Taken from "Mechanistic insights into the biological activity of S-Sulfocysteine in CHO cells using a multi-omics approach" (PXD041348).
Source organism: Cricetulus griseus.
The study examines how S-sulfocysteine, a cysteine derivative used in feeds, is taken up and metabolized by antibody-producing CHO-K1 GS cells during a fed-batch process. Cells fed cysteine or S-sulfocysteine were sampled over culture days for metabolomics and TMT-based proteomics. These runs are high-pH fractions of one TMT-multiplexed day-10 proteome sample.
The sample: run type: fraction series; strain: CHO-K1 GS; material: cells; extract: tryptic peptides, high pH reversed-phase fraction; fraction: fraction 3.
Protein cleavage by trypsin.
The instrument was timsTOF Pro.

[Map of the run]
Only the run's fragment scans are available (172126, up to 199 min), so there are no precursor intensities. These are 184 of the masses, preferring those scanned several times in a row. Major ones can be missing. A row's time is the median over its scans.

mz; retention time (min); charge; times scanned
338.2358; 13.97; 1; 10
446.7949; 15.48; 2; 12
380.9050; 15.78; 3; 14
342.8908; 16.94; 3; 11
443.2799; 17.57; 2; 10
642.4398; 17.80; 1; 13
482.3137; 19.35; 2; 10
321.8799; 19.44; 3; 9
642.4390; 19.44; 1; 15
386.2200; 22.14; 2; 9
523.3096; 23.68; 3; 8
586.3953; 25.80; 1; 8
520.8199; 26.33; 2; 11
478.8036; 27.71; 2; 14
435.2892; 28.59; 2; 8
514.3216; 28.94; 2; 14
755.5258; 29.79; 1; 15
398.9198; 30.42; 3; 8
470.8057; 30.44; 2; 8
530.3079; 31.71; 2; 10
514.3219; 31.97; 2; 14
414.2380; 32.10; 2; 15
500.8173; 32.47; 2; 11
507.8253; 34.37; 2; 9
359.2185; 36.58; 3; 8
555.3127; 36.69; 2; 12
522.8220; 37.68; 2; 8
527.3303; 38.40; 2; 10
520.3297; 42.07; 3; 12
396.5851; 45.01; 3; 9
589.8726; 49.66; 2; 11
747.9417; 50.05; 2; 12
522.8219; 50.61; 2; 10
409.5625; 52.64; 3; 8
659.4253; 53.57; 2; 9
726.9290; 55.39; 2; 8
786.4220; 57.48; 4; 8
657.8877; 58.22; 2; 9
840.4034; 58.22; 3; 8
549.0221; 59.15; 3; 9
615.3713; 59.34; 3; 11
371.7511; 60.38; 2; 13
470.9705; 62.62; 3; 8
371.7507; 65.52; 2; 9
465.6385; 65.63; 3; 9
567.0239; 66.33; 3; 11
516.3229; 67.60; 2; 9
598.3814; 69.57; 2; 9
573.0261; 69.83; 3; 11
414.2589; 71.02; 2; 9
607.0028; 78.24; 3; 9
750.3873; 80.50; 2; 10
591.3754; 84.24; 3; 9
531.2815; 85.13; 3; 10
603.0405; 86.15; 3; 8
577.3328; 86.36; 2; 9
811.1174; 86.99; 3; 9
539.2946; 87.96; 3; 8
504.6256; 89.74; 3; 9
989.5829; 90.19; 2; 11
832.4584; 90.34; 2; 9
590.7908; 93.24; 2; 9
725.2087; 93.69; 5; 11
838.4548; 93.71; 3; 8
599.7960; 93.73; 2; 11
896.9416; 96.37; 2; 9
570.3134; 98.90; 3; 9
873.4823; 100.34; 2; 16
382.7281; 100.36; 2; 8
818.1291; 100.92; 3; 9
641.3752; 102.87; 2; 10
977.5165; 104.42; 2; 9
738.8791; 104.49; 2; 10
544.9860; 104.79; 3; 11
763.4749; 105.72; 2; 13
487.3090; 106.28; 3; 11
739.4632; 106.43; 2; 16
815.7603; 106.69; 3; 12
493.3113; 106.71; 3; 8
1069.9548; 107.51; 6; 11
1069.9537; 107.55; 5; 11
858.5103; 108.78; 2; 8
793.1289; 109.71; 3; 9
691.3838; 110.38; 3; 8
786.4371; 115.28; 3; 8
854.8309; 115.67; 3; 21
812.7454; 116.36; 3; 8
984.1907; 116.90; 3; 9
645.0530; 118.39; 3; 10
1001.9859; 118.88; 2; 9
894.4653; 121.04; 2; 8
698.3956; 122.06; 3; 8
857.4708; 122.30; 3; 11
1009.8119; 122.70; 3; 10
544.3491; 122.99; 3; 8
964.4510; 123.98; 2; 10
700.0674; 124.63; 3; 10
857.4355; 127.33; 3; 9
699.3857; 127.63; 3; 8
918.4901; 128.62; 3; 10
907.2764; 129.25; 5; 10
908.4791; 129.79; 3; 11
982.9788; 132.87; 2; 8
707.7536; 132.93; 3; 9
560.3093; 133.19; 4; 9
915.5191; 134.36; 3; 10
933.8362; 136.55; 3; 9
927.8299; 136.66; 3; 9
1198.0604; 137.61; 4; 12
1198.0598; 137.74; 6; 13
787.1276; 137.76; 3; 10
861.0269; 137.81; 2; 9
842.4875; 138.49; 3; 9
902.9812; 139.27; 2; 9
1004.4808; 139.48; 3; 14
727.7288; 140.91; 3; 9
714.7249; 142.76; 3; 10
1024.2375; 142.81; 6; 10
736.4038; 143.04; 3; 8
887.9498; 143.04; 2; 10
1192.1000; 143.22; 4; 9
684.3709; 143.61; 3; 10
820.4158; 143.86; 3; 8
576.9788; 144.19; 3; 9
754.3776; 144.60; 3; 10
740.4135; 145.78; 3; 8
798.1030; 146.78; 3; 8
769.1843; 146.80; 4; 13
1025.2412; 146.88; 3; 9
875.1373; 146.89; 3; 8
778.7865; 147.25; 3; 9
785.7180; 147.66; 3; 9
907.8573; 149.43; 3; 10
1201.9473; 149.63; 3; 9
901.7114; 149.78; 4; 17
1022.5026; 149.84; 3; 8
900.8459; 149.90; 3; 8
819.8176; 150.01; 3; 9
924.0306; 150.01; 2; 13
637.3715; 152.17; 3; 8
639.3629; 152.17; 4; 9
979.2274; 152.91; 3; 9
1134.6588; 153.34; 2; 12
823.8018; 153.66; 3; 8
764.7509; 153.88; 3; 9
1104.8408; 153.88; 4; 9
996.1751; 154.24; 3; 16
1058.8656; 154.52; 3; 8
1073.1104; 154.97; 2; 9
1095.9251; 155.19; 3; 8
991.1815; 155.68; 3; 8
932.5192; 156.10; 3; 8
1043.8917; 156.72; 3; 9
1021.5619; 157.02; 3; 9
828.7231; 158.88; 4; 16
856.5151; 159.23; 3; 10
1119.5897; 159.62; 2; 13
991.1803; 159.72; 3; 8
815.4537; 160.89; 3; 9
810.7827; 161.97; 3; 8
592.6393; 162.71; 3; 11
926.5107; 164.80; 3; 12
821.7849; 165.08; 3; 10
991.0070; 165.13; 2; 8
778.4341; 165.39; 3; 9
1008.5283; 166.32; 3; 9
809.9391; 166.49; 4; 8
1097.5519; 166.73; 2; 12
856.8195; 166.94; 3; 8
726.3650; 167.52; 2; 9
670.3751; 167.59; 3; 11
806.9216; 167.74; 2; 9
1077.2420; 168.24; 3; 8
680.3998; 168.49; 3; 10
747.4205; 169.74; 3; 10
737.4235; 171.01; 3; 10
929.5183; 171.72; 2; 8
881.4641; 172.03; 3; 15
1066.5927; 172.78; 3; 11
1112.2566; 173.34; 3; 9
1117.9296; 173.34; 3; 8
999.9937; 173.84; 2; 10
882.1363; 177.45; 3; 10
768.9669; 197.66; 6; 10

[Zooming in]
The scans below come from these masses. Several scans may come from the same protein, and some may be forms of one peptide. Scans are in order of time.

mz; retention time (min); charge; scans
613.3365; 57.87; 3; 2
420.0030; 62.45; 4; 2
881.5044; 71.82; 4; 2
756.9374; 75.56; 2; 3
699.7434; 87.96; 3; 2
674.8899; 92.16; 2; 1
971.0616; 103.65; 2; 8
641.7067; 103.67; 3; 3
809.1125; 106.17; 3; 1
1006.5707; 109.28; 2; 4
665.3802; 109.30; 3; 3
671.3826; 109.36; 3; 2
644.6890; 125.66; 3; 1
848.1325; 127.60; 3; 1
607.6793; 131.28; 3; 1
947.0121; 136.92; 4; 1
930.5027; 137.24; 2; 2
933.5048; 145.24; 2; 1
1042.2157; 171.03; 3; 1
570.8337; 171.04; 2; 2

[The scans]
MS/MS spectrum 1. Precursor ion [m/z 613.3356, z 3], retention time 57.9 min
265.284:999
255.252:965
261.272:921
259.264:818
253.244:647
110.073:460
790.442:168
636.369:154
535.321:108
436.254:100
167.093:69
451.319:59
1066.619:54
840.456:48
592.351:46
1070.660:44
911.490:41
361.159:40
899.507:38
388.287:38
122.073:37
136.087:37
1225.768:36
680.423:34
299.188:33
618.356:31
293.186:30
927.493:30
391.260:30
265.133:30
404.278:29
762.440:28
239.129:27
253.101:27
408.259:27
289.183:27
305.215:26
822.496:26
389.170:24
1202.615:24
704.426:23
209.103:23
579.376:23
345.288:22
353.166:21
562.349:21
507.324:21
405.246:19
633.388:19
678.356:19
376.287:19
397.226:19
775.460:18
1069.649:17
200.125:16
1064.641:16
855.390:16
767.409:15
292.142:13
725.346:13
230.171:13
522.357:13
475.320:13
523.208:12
Explained peaks: 451.319 [y1 +K[TMTpro]] | 579.376 [y2 +Q] | 680.423 [y3 +T] | 840.456 [y4 +C[Carbamidomethyl]] | 911.490 [y5 +A] | 1202.615 [y8 +PGH] | 436.254 [b1 +[TMTpro]-M] | 535.321 [b2 +V] | 636.369 [b3 +T] | 790.442 [b5 +PG] | 927.493 [b6 +H] | 562.349 [y2-NH3] | 618.356 [b3-H2O] | 408.259 [a1] | 507.324 [a2] | 899.507 [a6] | 110.073 [immonium H] | 305.215 [whole tag]
Plausible peptides:
- [TMTpro]-MVTPGHAC[Carbamidomethyl]TQK[TMTpro] (secure)

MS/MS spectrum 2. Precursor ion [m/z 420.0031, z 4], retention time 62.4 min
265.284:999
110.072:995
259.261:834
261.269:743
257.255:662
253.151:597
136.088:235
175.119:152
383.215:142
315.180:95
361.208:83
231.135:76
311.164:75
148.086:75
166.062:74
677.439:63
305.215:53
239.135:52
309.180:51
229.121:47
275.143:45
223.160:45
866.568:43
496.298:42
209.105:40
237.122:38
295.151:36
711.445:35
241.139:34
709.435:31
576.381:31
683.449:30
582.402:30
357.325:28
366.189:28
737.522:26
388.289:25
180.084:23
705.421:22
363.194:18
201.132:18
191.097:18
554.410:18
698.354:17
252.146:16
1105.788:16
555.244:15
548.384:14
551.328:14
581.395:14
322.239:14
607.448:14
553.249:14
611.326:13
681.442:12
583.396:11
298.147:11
Explained peaks: 175.119 [y1 +R] | 383.215 [y3 +AH] | 496.298 [y4 +I] | 611.326 [y5 +D] | 698.354 [y6 +S] | 737.522 [b1 +[TMTpro]-K[TMTpro]] | 866.568 [b2 +E] | 295.151 [y2-NH3] | 366.189 [y3-NH3] | 110.072 [immonium H] | 305.215 [whole tag]
Plausible peptides:
- [TMTpro]-K[TMTpro]ELSDIAHR (secure)

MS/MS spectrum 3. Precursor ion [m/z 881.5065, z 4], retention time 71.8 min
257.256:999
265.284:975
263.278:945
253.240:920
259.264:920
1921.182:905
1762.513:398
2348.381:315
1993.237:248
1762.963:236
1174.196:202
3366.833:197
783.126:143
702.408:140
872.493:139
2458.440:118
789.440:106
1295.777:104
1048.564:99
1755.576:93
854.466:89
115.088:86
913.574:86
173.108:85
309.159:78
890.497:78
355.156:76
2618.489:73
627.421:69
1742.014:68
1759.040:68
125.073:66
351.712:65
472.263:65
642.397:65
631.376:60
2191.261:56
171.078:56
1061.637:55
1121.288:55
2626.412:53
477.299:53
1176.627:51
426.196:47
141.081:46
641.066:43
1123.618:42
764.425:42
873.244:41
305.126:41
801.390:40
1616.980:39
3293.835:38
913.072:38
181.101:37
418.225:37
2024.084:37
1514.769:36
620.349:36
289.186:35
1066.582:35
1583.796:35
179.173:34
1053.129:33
Explained peaks: 1295.777 [y6] | 913.072 [y8^2 +PK[TMTpro]] | 1993.237 [y10 +AP] | 1061.637 [y11^2 +E] | 1174.196 [y13^2 +PQ] | 783.126 [y13^3] | 477.299 [b2 +[TMTpro]-AT] | 631.376 [b4 +PG] | 702.408 [b5 +A] | 789.440 [b6 +S] | 890.497 [b7 +T] | 1048.564 [b9 +AS] | 1176.627 [b10 +Q] | 1053.129 [y11-NH3^2] | 2458.440 [y14-NH3] | 872.493 [b7-H2O] | 1583.796 [b14-H2O]
Plausible peptides:
- [TMTpro]-ATPGASTASQPQEAPPK[TMTpro]PAEDK[TMTpro]K[TMTpro] (secure)

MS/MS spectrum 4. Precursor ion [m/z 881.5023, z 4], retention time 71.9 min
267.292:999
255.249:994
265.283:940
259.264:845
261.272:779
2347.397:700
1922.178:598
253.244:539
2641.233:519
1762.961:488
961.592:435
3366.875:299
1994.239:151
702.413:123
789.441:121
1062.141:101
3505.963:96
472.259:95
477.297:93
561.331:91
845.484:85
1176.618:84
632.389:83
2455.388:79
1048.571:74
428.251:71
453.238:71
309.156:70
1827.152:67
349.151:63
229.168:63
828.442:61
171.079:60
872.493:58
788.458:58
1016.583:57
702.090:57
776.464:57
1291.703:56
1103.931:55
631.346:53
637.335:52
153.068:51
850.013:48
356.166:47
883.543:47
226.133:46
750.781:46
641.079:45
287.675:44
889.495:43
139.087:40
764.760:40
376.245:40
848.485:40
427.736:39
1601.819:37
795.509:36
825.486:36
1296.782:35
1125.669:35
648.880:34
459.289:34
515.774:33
Same precursor as scan 3 and at about the same time. Recurring here: that scan's b2, b5, b6, b9 and b10.
Explained peaks: 1922.178 [y9] | 961.592 [y9^2] | 1125.669 [y12^2 +QEA] | 750.781 [y12^3] | 2347.397 [y13 +P] | 376.245 [b1 +[TMTpro]-A] | 477.297 [b2 +T] | 702.413 [b5 +PGA] | 789.441 [b6 +S] | 1048.571 [b9 +TAS] | 1176.618 [b10 +Q] | 1601.819 [b14] | 459.289 [b2-H2O] | 872.493 [b7-H2O] | 795.509 [int. PPK[TMTpro]PA]
Plausible peptides:
- [TMTpro]-ATPGASTASQPQEAPPK[TMTpro]PAEDK[TMTpro]K[TMTpro] (probable)

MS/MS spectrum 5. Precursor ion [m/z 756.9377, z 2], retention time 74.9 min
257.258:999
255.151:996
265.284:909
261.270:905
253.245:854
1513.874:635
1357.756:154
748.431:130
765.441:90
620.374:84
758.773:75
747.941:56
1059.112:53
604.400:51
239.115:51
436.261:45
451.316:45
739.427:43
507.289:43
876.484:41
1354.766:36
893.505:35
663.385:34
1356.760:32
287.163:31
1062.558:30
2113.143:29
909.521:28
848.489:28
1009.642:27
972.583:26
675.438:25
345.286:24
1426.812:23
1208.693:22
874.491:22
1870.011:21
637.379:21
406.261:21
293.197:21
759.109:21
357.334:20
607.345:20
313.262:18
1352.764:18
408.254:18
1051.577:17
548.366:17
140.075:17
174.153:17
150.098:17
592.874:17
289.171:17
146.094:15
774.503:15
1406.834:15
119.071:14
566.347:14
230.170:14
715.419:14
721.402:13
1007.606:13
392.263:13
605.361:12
Explained peaks: 451.316 [y1 +K[TMTpro]] | 566.347 [y2 +D] | 637.379 [y3 +A] | 765.441 [y4 +Q] | 893.505 [y5 +Q] | 436.261 [b1 +[TMTpro]-M] | 507.289 [b2 +A] | 620.374 [b3 +I] | 748.431 [b4 +Q] | 876.484 [b5 +Q] | 1062.558 [b7 +AD] | 408.254 [a1] | 747.941 [prec-H2O^2]
Plausible peptides:
- [TMTpro]-MAIQQADK[TMTpro] (probable)

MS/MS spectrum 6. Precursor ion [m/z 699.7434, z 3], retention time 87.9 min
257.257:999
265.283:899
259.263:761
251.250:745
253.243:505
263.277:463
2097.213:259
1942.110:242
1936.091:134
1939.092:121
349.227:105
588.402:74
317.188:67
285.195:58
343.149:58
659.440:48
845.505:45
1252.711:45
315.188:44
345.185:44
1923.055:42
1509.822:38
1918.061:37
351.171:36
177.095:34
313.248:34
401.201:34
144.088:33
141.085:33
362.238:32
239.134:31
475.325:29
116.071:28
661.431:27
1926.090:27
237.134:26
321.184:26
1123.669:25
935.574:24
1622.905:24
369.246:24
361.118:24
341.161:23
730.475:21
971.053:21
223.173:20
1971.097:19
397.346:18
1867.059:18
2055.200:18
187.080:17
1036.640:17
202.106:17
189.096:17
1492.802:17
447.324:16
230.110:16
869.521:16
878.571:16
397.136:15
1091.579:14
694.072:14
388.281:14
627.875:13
Explained peaks: 878.571 [y5] | 1036.640 [y7 +TG] | 1123.669 [y8 +S] | 1252.711 [y9 +E] | 1509.822 [y12 +AAD] | 1622.905 [y13 +L] | 362.238 [b1 +[TMTpro]-G] | 475.325 [b2 +I] | 588.402 [b3 +L] | 659.440 [b4 +A] | 730.475 [b5 +A] | 845.505 [b6 +D] | 661.431 [y3-NH3] | 1492.802 [y12-NH3] | 447.324 [a2] | 694.072 [prec-NH3^3] | 2097.213 [prec]
Plausible peptides:
- [TMTpro]-GILAADESTGSIAK[TMTpro]R (probable)

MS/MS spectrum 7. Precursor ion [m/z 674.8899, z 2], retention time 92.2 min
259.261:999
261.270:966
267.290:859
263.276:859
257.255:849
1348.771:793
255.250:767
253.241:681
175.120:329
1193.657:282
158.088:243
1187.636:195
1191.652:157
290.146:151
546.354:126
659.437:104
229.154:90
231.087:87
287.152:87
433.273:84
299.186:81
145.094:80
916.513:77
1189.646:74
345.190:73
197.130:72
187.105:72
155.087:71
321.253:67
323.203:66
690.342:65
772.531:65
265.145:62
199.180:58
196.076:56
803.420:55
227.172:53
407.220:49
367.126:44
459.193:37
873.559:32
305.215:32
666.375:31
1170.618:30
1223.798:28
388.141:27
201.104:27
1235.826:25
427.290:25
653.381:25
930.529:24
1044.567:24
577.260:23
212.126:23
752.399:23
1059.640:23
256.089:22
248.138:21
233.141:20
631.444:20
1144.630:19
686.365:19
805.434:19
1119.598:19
Explained peaks: 175.120 [y1 +R] | 290.146 [y2 +D] | 577.260 [y5 +TAD] | 690.342 [y6 +L] | 803.420 [y7 +L] | 916.513 [y8 +L] | 433.273 [b1 +[TMTpro]-Q] | 546.354 [b2 +L] | 659.437 [b3 +L] | 772.531 [b4 +L] | 873.559 [b5 +T] | 1059.640 [b7 +AD] | 388.141 [y3-NH3] | 631.444 [a3] | 666.375 [prec-NH3^2] | 1348.771 [prec] | 305.215 [whole tag]
Plausible peptides:
- [TMTpro]-QLLLTADDR (probable)

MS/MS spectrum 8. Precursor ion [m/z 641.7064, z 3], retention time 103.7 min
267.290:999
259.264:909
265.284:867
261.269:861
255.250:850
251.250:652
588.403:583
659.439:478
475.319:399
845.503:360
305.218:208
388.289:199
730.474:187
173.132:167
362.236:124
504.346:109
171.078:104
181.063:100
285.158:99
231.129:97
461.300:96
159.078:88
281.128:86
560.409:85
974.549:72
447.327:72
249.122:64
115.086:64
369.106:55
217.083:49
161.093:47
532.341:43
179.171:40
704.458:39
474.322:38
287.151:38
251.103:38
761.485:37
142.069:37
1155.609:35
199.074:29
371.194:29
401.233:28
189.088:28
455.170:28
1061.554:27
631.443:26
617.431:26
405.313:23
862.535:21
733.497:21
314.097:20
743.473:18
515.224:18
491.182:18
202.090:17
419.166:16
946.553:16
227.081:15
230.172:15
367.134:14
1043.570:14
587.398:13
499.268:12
Explained peaks: no ion series assigned
Plausible peptides: unidentified

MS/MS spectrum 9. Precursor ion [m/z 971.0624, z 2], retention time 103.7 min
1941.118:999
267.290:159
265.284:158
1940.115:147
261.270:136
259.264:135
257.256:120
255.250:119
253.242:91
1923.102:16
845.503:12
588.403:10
Explained peaks: 588.403 [b3 +[TMTpro]-GIL] | 845.503 [b6 +AAD] | 1941.118 [prec]
Plausible peptides:
- [TMTpro]-GILAADESTGSIAK[TMTpro] (uncertain)

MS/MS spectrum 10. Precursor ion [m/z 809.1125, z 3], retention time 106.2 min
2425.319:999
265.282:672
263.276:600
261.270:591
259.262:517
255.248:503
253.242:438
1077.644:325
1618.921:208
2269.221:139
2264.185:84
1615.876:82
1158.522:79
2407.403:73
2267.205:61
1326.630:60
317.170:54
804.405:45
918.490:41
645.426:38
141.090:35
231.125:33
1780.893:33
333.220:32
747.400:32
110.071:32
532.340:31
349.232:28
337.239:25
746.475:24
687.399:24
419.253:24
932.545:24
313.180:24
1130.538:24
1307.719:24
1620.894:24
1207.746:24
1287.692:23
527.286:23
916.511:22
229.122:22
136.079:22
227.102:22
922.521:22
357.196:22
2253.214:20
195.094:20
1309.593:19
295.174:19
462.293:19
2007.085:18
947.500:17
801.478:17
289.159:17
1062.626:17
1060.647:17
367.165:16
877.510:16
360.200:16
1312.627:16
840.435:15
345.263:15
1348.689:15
Explained peaks: 1077.644 [y6] | 747.400 [y10^2] | 840.435 [y12^2 +GE] | 1780.893 [y13 +T] | 947.500 [y14^2 +L] | 2007.085 [y15 +L] | 419.253 [b1 +[TMTpro]-N] | 532.340 [b2 +L] | 645.426 [b3 +L] | 746.475 [b4 +T] | 932.545 [b6 +GE] | 1348.689 [b10] | 2425.319 [prec]
Plausible peptides:
- [TMTpro]-NLLTGETEADPEMIK[TMTpro]R (probable)

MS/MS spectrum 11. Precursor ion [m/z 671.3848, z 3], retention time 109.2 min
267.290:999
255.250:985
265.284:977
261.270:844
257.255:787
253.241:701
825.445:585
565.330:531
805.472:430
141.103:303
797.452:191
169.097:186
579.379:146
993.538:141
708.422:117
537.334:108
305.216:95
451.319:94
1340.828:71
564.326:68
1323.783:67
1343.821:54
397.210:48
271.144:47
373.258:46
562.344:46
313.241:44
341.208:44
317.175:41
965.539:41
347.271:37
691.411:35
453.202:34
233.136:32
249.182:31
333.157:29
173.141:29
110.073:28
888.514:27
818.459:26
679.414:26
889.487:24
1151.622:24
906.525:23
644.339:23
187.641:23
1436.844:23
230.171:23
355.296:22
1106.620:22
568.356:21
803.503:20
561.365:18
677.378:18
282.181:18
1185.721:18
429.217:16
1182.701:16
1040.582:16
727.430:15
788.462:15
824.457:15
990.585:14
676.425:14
Explained peaks: 451.319 [y1 +K[TMTpro]] | 579.379 [y2 +Q] | 708.422 [y3 +E] | 805.472 [y4 +P] | 906.525 [y5 +T] | 565.330 [b2 +[TMTpro]-PY] | 825.445 [b4 +PY] | 993.538 [b6 +PA] | 1106.620 [b7 +L] | 561.365 [y2-H2O] | 888.514 [y5-H2O] | 889.487 [y5-NH3] | 537.334 [a2] | 797.452 [a4] | 965.539 [a6] | 282.181 [int. PAL] | 305.216 [whole tag]
Plausible peptides:
- [TMTpro]-PYPYPALTPEQK[TMTpro] (secure)

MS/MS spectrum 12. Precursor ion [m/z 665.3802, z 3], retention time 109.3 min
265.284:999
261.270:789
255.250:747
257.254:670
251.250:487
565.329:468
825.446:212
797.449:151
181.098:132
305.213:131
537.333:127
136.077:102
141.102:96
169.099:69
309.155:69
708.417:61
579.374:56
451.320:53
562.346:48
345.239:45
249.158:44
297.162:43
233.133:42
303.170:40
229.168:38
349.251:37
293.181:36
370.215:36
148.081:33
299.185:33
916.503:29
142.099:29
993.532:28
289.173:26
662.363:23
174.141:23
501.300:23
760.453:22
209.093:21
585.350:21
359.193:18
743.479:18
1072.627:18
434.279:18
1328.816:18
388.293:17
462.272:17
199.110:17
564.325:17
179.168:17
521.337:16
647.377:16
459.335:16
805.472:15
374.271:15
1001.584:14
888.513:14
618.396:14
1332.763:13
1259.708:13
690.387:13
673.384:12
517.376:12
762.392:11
Against scan 11, this peptide measures about 18.01 Da lighter. Shared peaks include that scan's b2, b4, b6, y1, y2, y3 and y4. Moved by the same mass: that scan's y5 to 888.513.
Explained peaks: 451.320 [y1 +K[TMTpro]] | 579.374 [y2 +Q] | 708.417 [y3 +E] | 805.472 [y4 +P] | 888.513 [y5 +T[Dehydrated]] | 1001.584 [y6 +L] | 501.300 [y6^2] | 1072.627 [y7 +A] | 585.350 [y8^2 +P] | 1332.763 [y9 +Y] | 565.329 [b2 +[TMTpro]-PY] | 825.446 [b4 +PY] | 993.532 [b6 +PA] | 562.346 [y2-NH3] | 374.271 [a1] | 537.333 [a2] | 797.449 [a4] | 136.077 [immonium Y] | 305.213 [whole tag]
Plausible peptides:
- [TMTpro]-PYPYPALT[Dehydrated]PEQK[TMTpro] (probable)

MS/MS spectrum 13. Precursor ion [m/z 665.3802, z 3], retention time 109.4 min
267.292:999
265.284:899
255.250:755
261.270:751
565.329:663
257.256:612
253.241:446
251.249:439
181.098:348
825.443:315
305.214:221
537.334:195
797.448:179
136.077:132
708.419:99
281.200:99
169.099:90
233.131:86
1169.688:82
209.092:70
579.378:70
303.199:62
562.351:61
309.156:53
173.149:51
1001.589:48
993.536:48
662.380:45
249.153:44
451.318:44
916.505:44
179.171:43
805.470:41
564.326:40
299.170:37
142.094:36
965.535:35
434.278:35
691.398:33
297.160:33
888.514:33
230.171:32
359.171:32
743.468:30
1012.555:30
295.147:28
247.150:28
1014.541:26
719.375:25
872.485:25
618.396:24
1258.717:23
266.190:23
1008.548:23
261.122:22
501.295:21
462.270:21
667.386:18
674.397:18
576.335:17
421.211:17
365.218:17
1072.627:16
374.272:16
The same precursor as scan 12 and at about the same time. Recurring here: scan 12's y1, y2, y3, y4, y5, y6, y6^2 and y7.
Explained peaks: 451.318 [y1 +K[TMTpro]] | 579.378 [y2 +Q] | 708.419 [y3 +E] | 805.470 [y4 +P] | 888.514 [y5 +T[Dehydrated]] | 1001.589 [y6 +L] | 501.295 [y6^2] | 1072.627 [y7 +A] | 1169.688 [y8 +P] | 565.329 [b2 +[TMTpro]-PY] | 662.380 [b3 +P] | 825.443 [b4 +Y] | 993.536 [b6 +PA] | 562.351 [y2-NH3] | 691.398 [y3-NH3] | 576.335 [y8-H2O^2] | 374.272 [a1] | 537.334 [a2] | 797.448 [a4] | 965.535 [a6] | 365.218 [int. PALT[Dehydrated]] | 462.270 [int. PALT[Dehydrated]P] | 136.077 [immonium Y] | 305.214 [whole tag]
Plausible peptides:
- [TMTpro]-PYPYPALT[Dehydrated]PEQK[TMTpro] (probable)

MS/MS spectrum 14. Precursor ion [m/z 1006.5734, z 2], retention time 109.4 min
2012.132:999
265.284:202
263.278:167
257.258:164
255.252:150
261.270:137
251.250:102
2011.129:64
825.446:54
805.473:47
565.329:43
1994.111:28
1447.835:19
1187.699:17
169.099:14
Same neutral mass as scan 11, at another charge and at about the same time. Shared peaks include scan 11's b2, b4 and y4.
Explained peaks: 805.473 [y4] | 1187.699 [y8] | 565.329 [b2 +[TMTpro]-PY] | 825.446 [b4 +PY] | 2012.132 [prec]
Plausible peptides:
- [TMTpro]-PYPYPALTPEQK[TMTpro] (probable)

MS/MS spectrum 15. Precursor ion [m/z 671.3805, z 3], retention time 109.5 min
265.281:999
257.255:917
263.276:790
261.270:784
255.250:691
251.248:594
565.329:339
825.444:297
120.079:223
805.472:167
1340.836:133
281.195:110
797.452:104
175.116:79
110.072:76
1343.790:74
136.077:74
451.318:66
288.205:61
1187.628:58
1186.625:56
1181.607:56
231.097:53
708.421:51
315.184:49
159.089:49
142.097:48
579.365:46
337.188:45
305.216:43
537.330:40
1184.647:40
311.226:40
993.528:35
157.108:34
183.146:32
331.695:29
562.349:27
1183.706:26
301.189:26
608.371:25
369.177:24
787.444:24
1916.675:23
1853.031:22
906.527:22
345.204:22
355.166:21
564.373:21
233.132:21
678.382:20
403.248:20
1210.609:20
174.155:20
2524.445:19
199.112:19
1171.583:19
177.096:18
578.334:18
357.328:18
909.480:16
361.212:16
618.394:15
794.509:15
Same neutral mass as scan 14, at another charge and at about the same time. The peaks in common include that scan's b2, b4 and y4.
Explained peaks: 451.318 [y1 +K[TMTpro]] | 708.421 [y3 +EQ] | 805.472 [y4 +P] | 906.527 [y5 +T] | 565.329 [b2 +[TMTpro]-PY] | 825.444 [b4 +PY] | 993.528 [b6 +PA] | 562.349 [y2-NH3] | 537.330 [a2] | 797.452 [a4] | 136.077 [immonium Y] | 305.216 [whole tag]
Plausible peptides:
- [TMTpro]-PYPYPALTPEQK[TMTpro] (probable)

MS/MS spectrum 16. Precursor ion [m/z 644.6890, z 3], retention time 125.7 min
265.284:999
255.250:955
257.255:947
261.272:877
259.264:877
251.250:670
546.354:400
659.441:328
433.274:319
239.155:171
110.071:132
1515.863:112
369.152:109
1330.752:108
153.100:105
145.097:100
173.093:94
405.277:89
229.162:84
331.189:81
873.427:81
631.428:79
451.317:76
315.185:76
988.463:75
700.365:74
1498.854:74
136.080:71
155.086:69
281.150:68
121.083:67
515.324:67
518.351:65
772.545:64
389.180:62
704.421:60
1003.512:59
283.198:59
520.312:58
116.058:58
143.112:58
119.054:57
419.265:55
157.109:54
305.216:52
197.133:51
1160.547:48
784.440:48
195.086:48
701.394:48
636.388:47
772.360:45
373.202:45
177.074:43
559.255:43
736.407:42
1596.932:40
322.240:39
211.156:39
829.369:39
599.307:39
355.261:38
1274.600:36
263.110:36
Compared with scan 7, the neutral mass is about 583.28 Da heavier. Shared peaks include scan 7's b1, b2 and b3. Shifted by that mass: that scan's y2 to 873.427 (y7 here), y5 to 1160.547 (y10 here).
Explained peaks: 389.180 [y3 +PC[Carbamidomethyl]I] | 873.427 [y7] | 988.463 [y8 +D] | 1160.547 [y10 +TA] | 433.274 [b1 +[TMTpro]-Q] | 546.354 [b2 +L] | 659.441 [b3 +L] | 1330.752 [b9] | 405.277 [a1] | 305.216 [whole tag]
Plausible peptides:
- [TMTpro]-QLLLTADDRVNPC[Carbamidomethyl]I (secure)

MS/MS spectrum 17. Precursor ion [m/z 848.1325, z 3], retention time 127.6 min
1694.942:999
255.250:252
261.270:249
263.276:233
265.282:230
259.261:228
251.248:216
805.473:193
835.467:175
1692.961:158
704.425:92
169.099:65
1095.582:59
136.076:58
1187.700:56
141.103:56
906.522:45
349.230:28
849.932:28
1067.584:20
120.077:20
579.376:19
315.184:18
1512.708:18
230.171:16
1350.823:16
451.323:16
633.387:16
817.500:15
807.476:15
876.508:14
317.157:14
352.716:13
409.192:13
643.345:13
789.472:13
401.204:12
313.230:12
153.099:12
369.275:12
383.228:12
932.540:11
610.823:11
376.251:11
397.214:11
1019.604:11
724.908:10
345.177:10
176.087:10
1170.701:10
Compared with scan 11, this peptide measures about 530.24 Da heavier. Recurring here: scan 11's y1, y2, y4 and y5. Moved by the same mass: that scan's b2 to 1095.582 (b8 here).
Explained peaks: 451.323 [y1 +K[TMTpro]] | 579.376 [y2 +Q] | 805.473 [y4 +PE] | 906.522 [y5 +T] | 1019.604 [y6 +L] | 1187.700 [y8 +PA] | 376.251 [b1 +[TMTpro]-A] | 633.387 [b4 +VTG] | 704.425 [b5 +A] | 835.467 [b6 +M] | 1095.582 [b8 +PY] | 807.476 [a6] | 1067.584 [a8] | 136.076 [immonium Y]
Plausible peptides:
- [TMTpro]-AVTGAMPYPYPALTPEQK[TMTpro] (secure)

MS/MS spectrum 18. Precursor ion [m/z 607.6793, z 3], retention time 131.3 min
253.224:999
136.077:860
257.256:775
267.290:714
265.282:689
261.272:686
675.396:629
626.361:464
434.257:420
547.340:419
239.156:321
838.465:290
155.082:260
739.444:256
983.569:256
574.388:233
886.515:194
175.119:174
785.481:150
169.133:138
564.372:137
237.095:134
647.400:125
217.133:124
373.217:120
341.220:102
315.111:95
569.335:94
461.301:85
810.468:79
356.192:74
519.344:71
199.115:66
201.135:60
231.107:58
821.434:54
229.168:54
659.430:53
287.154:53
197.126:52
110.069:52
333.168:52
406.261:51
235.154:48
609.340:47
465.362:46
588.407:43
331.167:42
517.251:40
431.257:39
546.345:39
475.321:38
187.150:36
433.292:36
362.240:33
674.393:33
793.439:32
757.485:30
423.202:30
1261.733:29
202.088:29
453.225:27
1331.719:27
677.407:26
Explained peaks: 175.119 [y1 +R] | 373.217 [y3 +PT] | 569.335 [y5 +PV] | 626.361 [y6 +G] | 739.444 [y7 +L] | 886.515 [y8 +F] | 983.569 [y9 +P] | 434.257 [b1 +[TMTpro]-E] | 547.340 [b2 +I] | 675.396 [b3 +Q] | 838.465 [b4 +Y] | 356.192 [y3-NH3] | 609.340 [y6-NH3] | 821.434 [b4-NH3] | 1331.719 [b9-H2O] | 406.261 [a1] | 519.344 [a2] | 647.400 [a3] | 810.468 [a4] | 155.082 [int. GP] | 169.133 [int. PV-CO] | 197.126 [int. PV] | 136.077 [immonium Y]
Plausible peptides:
- [TMTpro]-EIQYPFLGPVPTR (secure)

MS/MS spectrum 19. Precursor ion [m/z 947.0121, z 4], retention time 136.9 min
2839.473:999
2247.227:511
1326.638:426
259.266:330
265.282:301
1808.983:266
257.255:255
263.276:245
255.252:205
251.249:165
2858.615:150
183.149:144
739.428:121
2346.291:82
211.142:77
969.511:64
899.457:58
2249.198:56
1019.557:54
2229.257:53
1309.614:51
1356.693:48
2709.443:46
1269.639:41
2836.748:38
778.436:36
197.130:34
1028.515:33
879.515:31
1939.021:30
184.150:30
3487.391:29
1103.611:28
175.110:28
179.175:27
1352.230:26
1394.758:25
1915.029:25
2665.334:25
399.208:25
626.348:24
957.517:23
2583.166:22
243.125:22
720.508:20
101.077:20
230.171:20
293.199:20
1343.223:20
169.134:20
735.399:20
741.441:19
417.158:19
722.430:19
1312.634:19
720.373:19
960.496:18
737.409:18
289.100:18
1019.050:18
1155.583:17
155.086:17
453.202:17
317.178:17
Explained peaks: 720.508 [y3 +LK[TMTpro]R] | 1356.693 [y9] | 735.399 [y10^2 +L] | 1808.983 [y13 +PEI] | 969.511 [y14^2 +E] | 1019.050 [y15^2 +V] | 2247.227 [y17 +PI] | 2346.291 [y18 +V] | 626.348 [b3 +[TMTpro]-YAS] | 739.428 [b4 +I] | 899.457 [b5 +C[Carbamidomethyl]] | 1155.583 [b7 +QQ] | 1269.639 [b8 +N] | 1326.638 [b9 +G] | 960.496 [y14-H2O^2] | 1309.614 [b9-NH3]
Plausible peptides:
- [TMTpro]-YASIC[Carbamidomethyl]QQNGIVPIVEPEILPDGDHDLK[TMTpro]R (secure)

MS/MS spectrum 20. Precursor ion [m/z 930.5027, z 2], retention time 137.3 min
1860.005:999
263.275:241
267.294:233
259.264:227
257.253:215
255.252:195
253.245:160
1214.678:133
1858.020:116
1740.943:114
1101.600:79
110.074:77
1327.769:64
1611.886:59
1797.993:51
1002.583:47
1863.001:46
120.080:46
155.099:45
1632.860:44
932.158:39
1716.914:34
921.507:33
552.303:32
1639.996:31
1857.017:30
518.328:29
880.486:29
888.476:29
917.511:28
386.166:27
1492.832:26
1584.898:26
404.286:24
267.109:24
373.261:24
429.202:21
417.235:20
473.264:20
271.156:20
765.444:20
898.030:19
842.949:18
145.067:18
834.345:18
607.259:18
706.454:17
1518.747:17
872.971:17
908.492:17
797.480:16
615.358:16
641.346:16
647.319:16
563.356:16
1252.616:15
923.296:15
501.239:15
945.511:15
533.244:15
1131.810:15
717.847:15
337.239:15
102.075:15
Explained peaks: 386.166 [y3 +HET] | 533.244 [y4 +F] | 404.286 [b1 +[TMTpro]-V] | 518.328 [b2 +N] | 888.476 [b5 +PC[Carbamidomethyl]I] | 945.511 [b6 +G] | 1101.600 [b8 +GV] | 1214.678 [b9 +I] | 1327.769 [b10 +L] | 1611.886 [b12 +FH] | 1740.943 [b13 +E] | 917.511 [a6] | 921.507 [prec-H2O^2] | 1860.005 [prec] | 110.074 [immonium H] | 120.080 [immonium F]
Plausible peptides:
- [TMTpro]-VNPC[Carbamidomethyl]IGGVILFHET (secure)

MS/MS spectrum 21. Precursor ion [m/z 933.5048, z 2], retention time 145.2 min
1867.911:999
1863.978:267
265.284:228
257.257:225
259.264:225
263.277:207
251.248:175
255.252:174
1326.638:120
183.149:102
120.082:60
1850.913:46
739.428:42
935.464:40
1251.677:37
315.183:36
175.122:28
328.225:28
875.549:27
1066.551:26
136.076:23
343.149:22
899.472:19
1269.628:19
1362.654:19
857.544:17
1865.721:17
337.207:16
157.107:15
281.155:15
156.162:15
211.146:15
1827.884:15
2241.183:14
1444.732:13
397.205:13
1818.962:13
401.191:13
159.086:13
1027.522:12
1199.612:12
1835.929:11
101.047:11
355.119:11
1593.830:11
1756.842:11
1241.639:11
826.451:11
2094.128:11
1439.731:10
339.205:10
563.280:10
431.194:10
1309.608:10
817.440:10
Compared with scan 19, this peptide measures about 1919.02 Da lighter. Shared peaks include scan 19's b4, b5, b8 and b9.
Explained peaks: 328.225 [y3 +PIV] | 739.428 [b4] | 899.472 [b5 +C[Carbamidomethyl]] | 1027.522 [b6 +Q] | 1269.628 [b8 +QN] | 1326.638 [b9 +G] | 1439.731 [b10 +I] | 1309.608 [b9-NH3] | 136.076 [immonium Y]
Plausible peptides:
- [TMTpro]-YASIC[Carbamidomethyl]QQNGIVPIV (probable)

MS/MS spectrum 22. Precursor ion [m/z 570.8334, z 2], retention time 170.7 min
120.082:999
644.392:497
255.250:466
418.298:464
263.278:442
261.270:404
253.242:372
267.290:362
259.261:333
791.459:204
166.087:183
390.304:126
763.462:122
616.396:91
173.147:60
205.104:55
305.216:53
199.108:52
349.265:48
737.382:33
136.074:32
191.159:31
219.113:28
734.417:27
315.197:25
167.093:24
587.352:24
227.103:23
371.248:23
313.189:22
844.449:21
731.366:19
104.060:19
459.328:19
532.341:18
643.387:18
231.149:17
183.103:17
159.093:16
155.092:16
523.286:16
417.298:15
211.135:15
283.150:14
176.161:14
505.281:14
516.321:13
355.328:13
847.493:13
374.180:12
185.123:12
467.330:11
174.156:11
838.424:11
Explained peaks: 166.087 [y1 +F] | 418.298 [b1 +[TMTpro]-I] | 644.392 [b3 +PE] | 791.459 [b4 +F] | 219.113 [y2-H2O] | 390.304 [a1] | 616.396 [a3] | 763.462 [a4] | 199.108 [int. PE-CO] | 227.103 [int. PE] | 120.082 [immonium F] | 305.216 [whole tag]
Plausible peptides:
- [TMTpro]-IPEFIAF (probable)

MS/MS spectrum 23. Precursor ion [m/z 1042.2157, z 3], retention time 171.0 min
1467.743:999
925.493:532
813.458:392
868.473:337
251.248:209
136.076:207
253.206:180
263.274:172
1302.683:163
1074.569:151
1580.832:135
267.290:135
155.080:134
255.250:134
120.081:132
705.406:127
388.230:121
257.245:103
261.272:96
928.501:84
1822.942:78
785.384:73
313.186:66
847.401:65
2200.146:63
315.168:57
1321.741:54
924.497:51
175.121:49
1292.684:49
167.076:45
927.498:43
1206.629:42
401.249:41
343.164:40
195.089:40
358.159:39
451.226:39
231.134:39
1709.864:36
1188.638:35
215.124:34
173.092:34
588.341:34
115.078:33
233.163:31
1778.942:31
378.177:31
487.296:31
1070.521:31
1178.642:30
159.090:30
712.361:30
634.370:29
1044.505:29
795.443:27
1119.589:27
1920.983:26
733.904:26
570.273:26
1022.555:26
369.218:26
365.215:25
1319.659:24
Explained peaks: 175.121 [y1 +R] | 388.230 [y4 +GVG] | 487.296 [y5 +V] | 588.341 [y6 +T] | 813.458 [y8 +PQ] | 927.498 [y9 +N] | 1074.569 [y10 +F] | 1302.683 [y12 +DI] | 2200.146 [y20] | 634.370 [b3 +[TMTpro]-LTD] | 705.406 [b4 +A] | 868.473 [b5 +Y] | 925.493 [b6 +G] | 1022.555 [b7 +P] | 1119.589 [b8 +P] | 1206.629 [b9 +S] | 1467.743 [b11 +NF] | 1580.832 [b12 +L] | 1709.864 [b13 +E] | 1822.942 [b14 +I] | 795.443 [y8-H2O] | 1188.638 [b9-H2O] | 1920.983 [b15-NH3] | 1178.642 [a9] | 155.080 [int. GP] | 313.186 [int. VGVG] | 358.159 [int. EID] | 120.081 [immonium F] | 136.076 [immonium Y]
Plausible peptides:
- [TMTpro]-LTDAYGPPSNFLEIDIFNPQTVGVGR (secure)

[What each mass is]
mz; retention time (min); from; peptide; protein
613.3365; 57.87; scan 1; [TMTpro]-MVTPGHAC[Carbamidomethyl]TQK[TMTpro]; Aldoa
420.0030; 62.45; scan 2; [TMTpro]-K[TMTpro]ELSDIAHR; Aldoa
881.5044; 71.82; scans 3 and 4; [TMTpro]-ATPGASTASQPQEAPPK[TMTpro]PAEDK[TMTpro]K[TMTpro]; Clptm1
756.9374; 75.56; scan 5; [TMTpro]-MAIQQADK[TMTpro]; Naa25
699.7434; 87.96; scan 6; [TMTpro]-GILAADESTGSIAK[TMTpro]R; Aldoa
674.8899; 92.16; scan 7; [TMTpro]-QLLLTADDR; Aldoa
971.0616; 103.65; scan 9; [TMTpro]-GILAADESTGSIAK[TMTpro] (uncertain); Aldoa, if the peptide is right
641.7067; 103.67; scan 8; unknown; -
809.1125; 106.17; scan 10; [TMTpro]-NLLTGETEADPEMIK[TMTpro]R; Clptm1
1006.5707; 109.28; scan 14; [TMTpro]-PYPYPALTPEQK[TMTpro]; Aldoa
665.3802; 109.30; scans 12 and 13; [TMTpro]-PYPYPALT[Dehydrated]PEQK[TMTpro]; Aldoa
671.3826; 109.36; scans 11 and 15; [TMTpro]-PYPYPALTPEQK[TMTpro]; Aldoa
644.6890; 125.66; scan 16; [TMTpro]-QLLLTADDRVNPC[Carbamidomethyl]I; Aldoa
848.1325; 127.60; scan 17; [TMTpro]-AVTGAMPYPYPALTPEQK[TMTpro]; Aldoa
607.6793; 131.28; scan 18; [TMTpro]-EIQYPFLGPVPTR; Naa25
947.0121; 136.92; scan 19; [TMTpro]-YASIC[Carbamidomethyl]QQNGIVPIVEPEILPDGDHDLK[TMTpro]R; Aldoa
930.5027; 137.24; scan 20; [TMTpro]-VNPC[Carbamidomethyl]IGGVILFHET; Aldoa
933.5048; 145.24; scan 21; [TMTpro]-YASIC[Carbamidomethyl]QQNGIVPIV; Aldoa
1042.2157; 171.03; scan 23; [TMTpro]-LTDAYGPPSNFLEIDIFNPQTVGVGR; Snx12
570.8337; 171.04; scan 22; [TMTpro]-IPEFIAF; Naa25

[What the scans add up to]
- Scans 1, 2, 6, 7, 11, 12, 13, 14, 15, 16, 17, 19, 20 and 21: 10 peptides of Fructose-bisphosphate aldolase (Aldoa, A0A061IB69). These scans cover residues 50-76, 83-97, 115-137, 228-255 and 287-297 of its 418 residues. Scan 9 may belong here too.
- Scans 3, 4 and 10: 2 peptides of Cleft lip and palate associated transmembrane protein 1 (Clptm1, A0A8C2LUQ0). These scans cover residues 210-225 and 640-662 of its 664 residues.
- Scans 5, 18 and 22: 3 peptides of N-alpha-acetyltransferase 25, NatB auxiliary subunit (Naa25, G3H283). These scans cover residues 29-36, 593-599 and 748-760 of its 972 residues.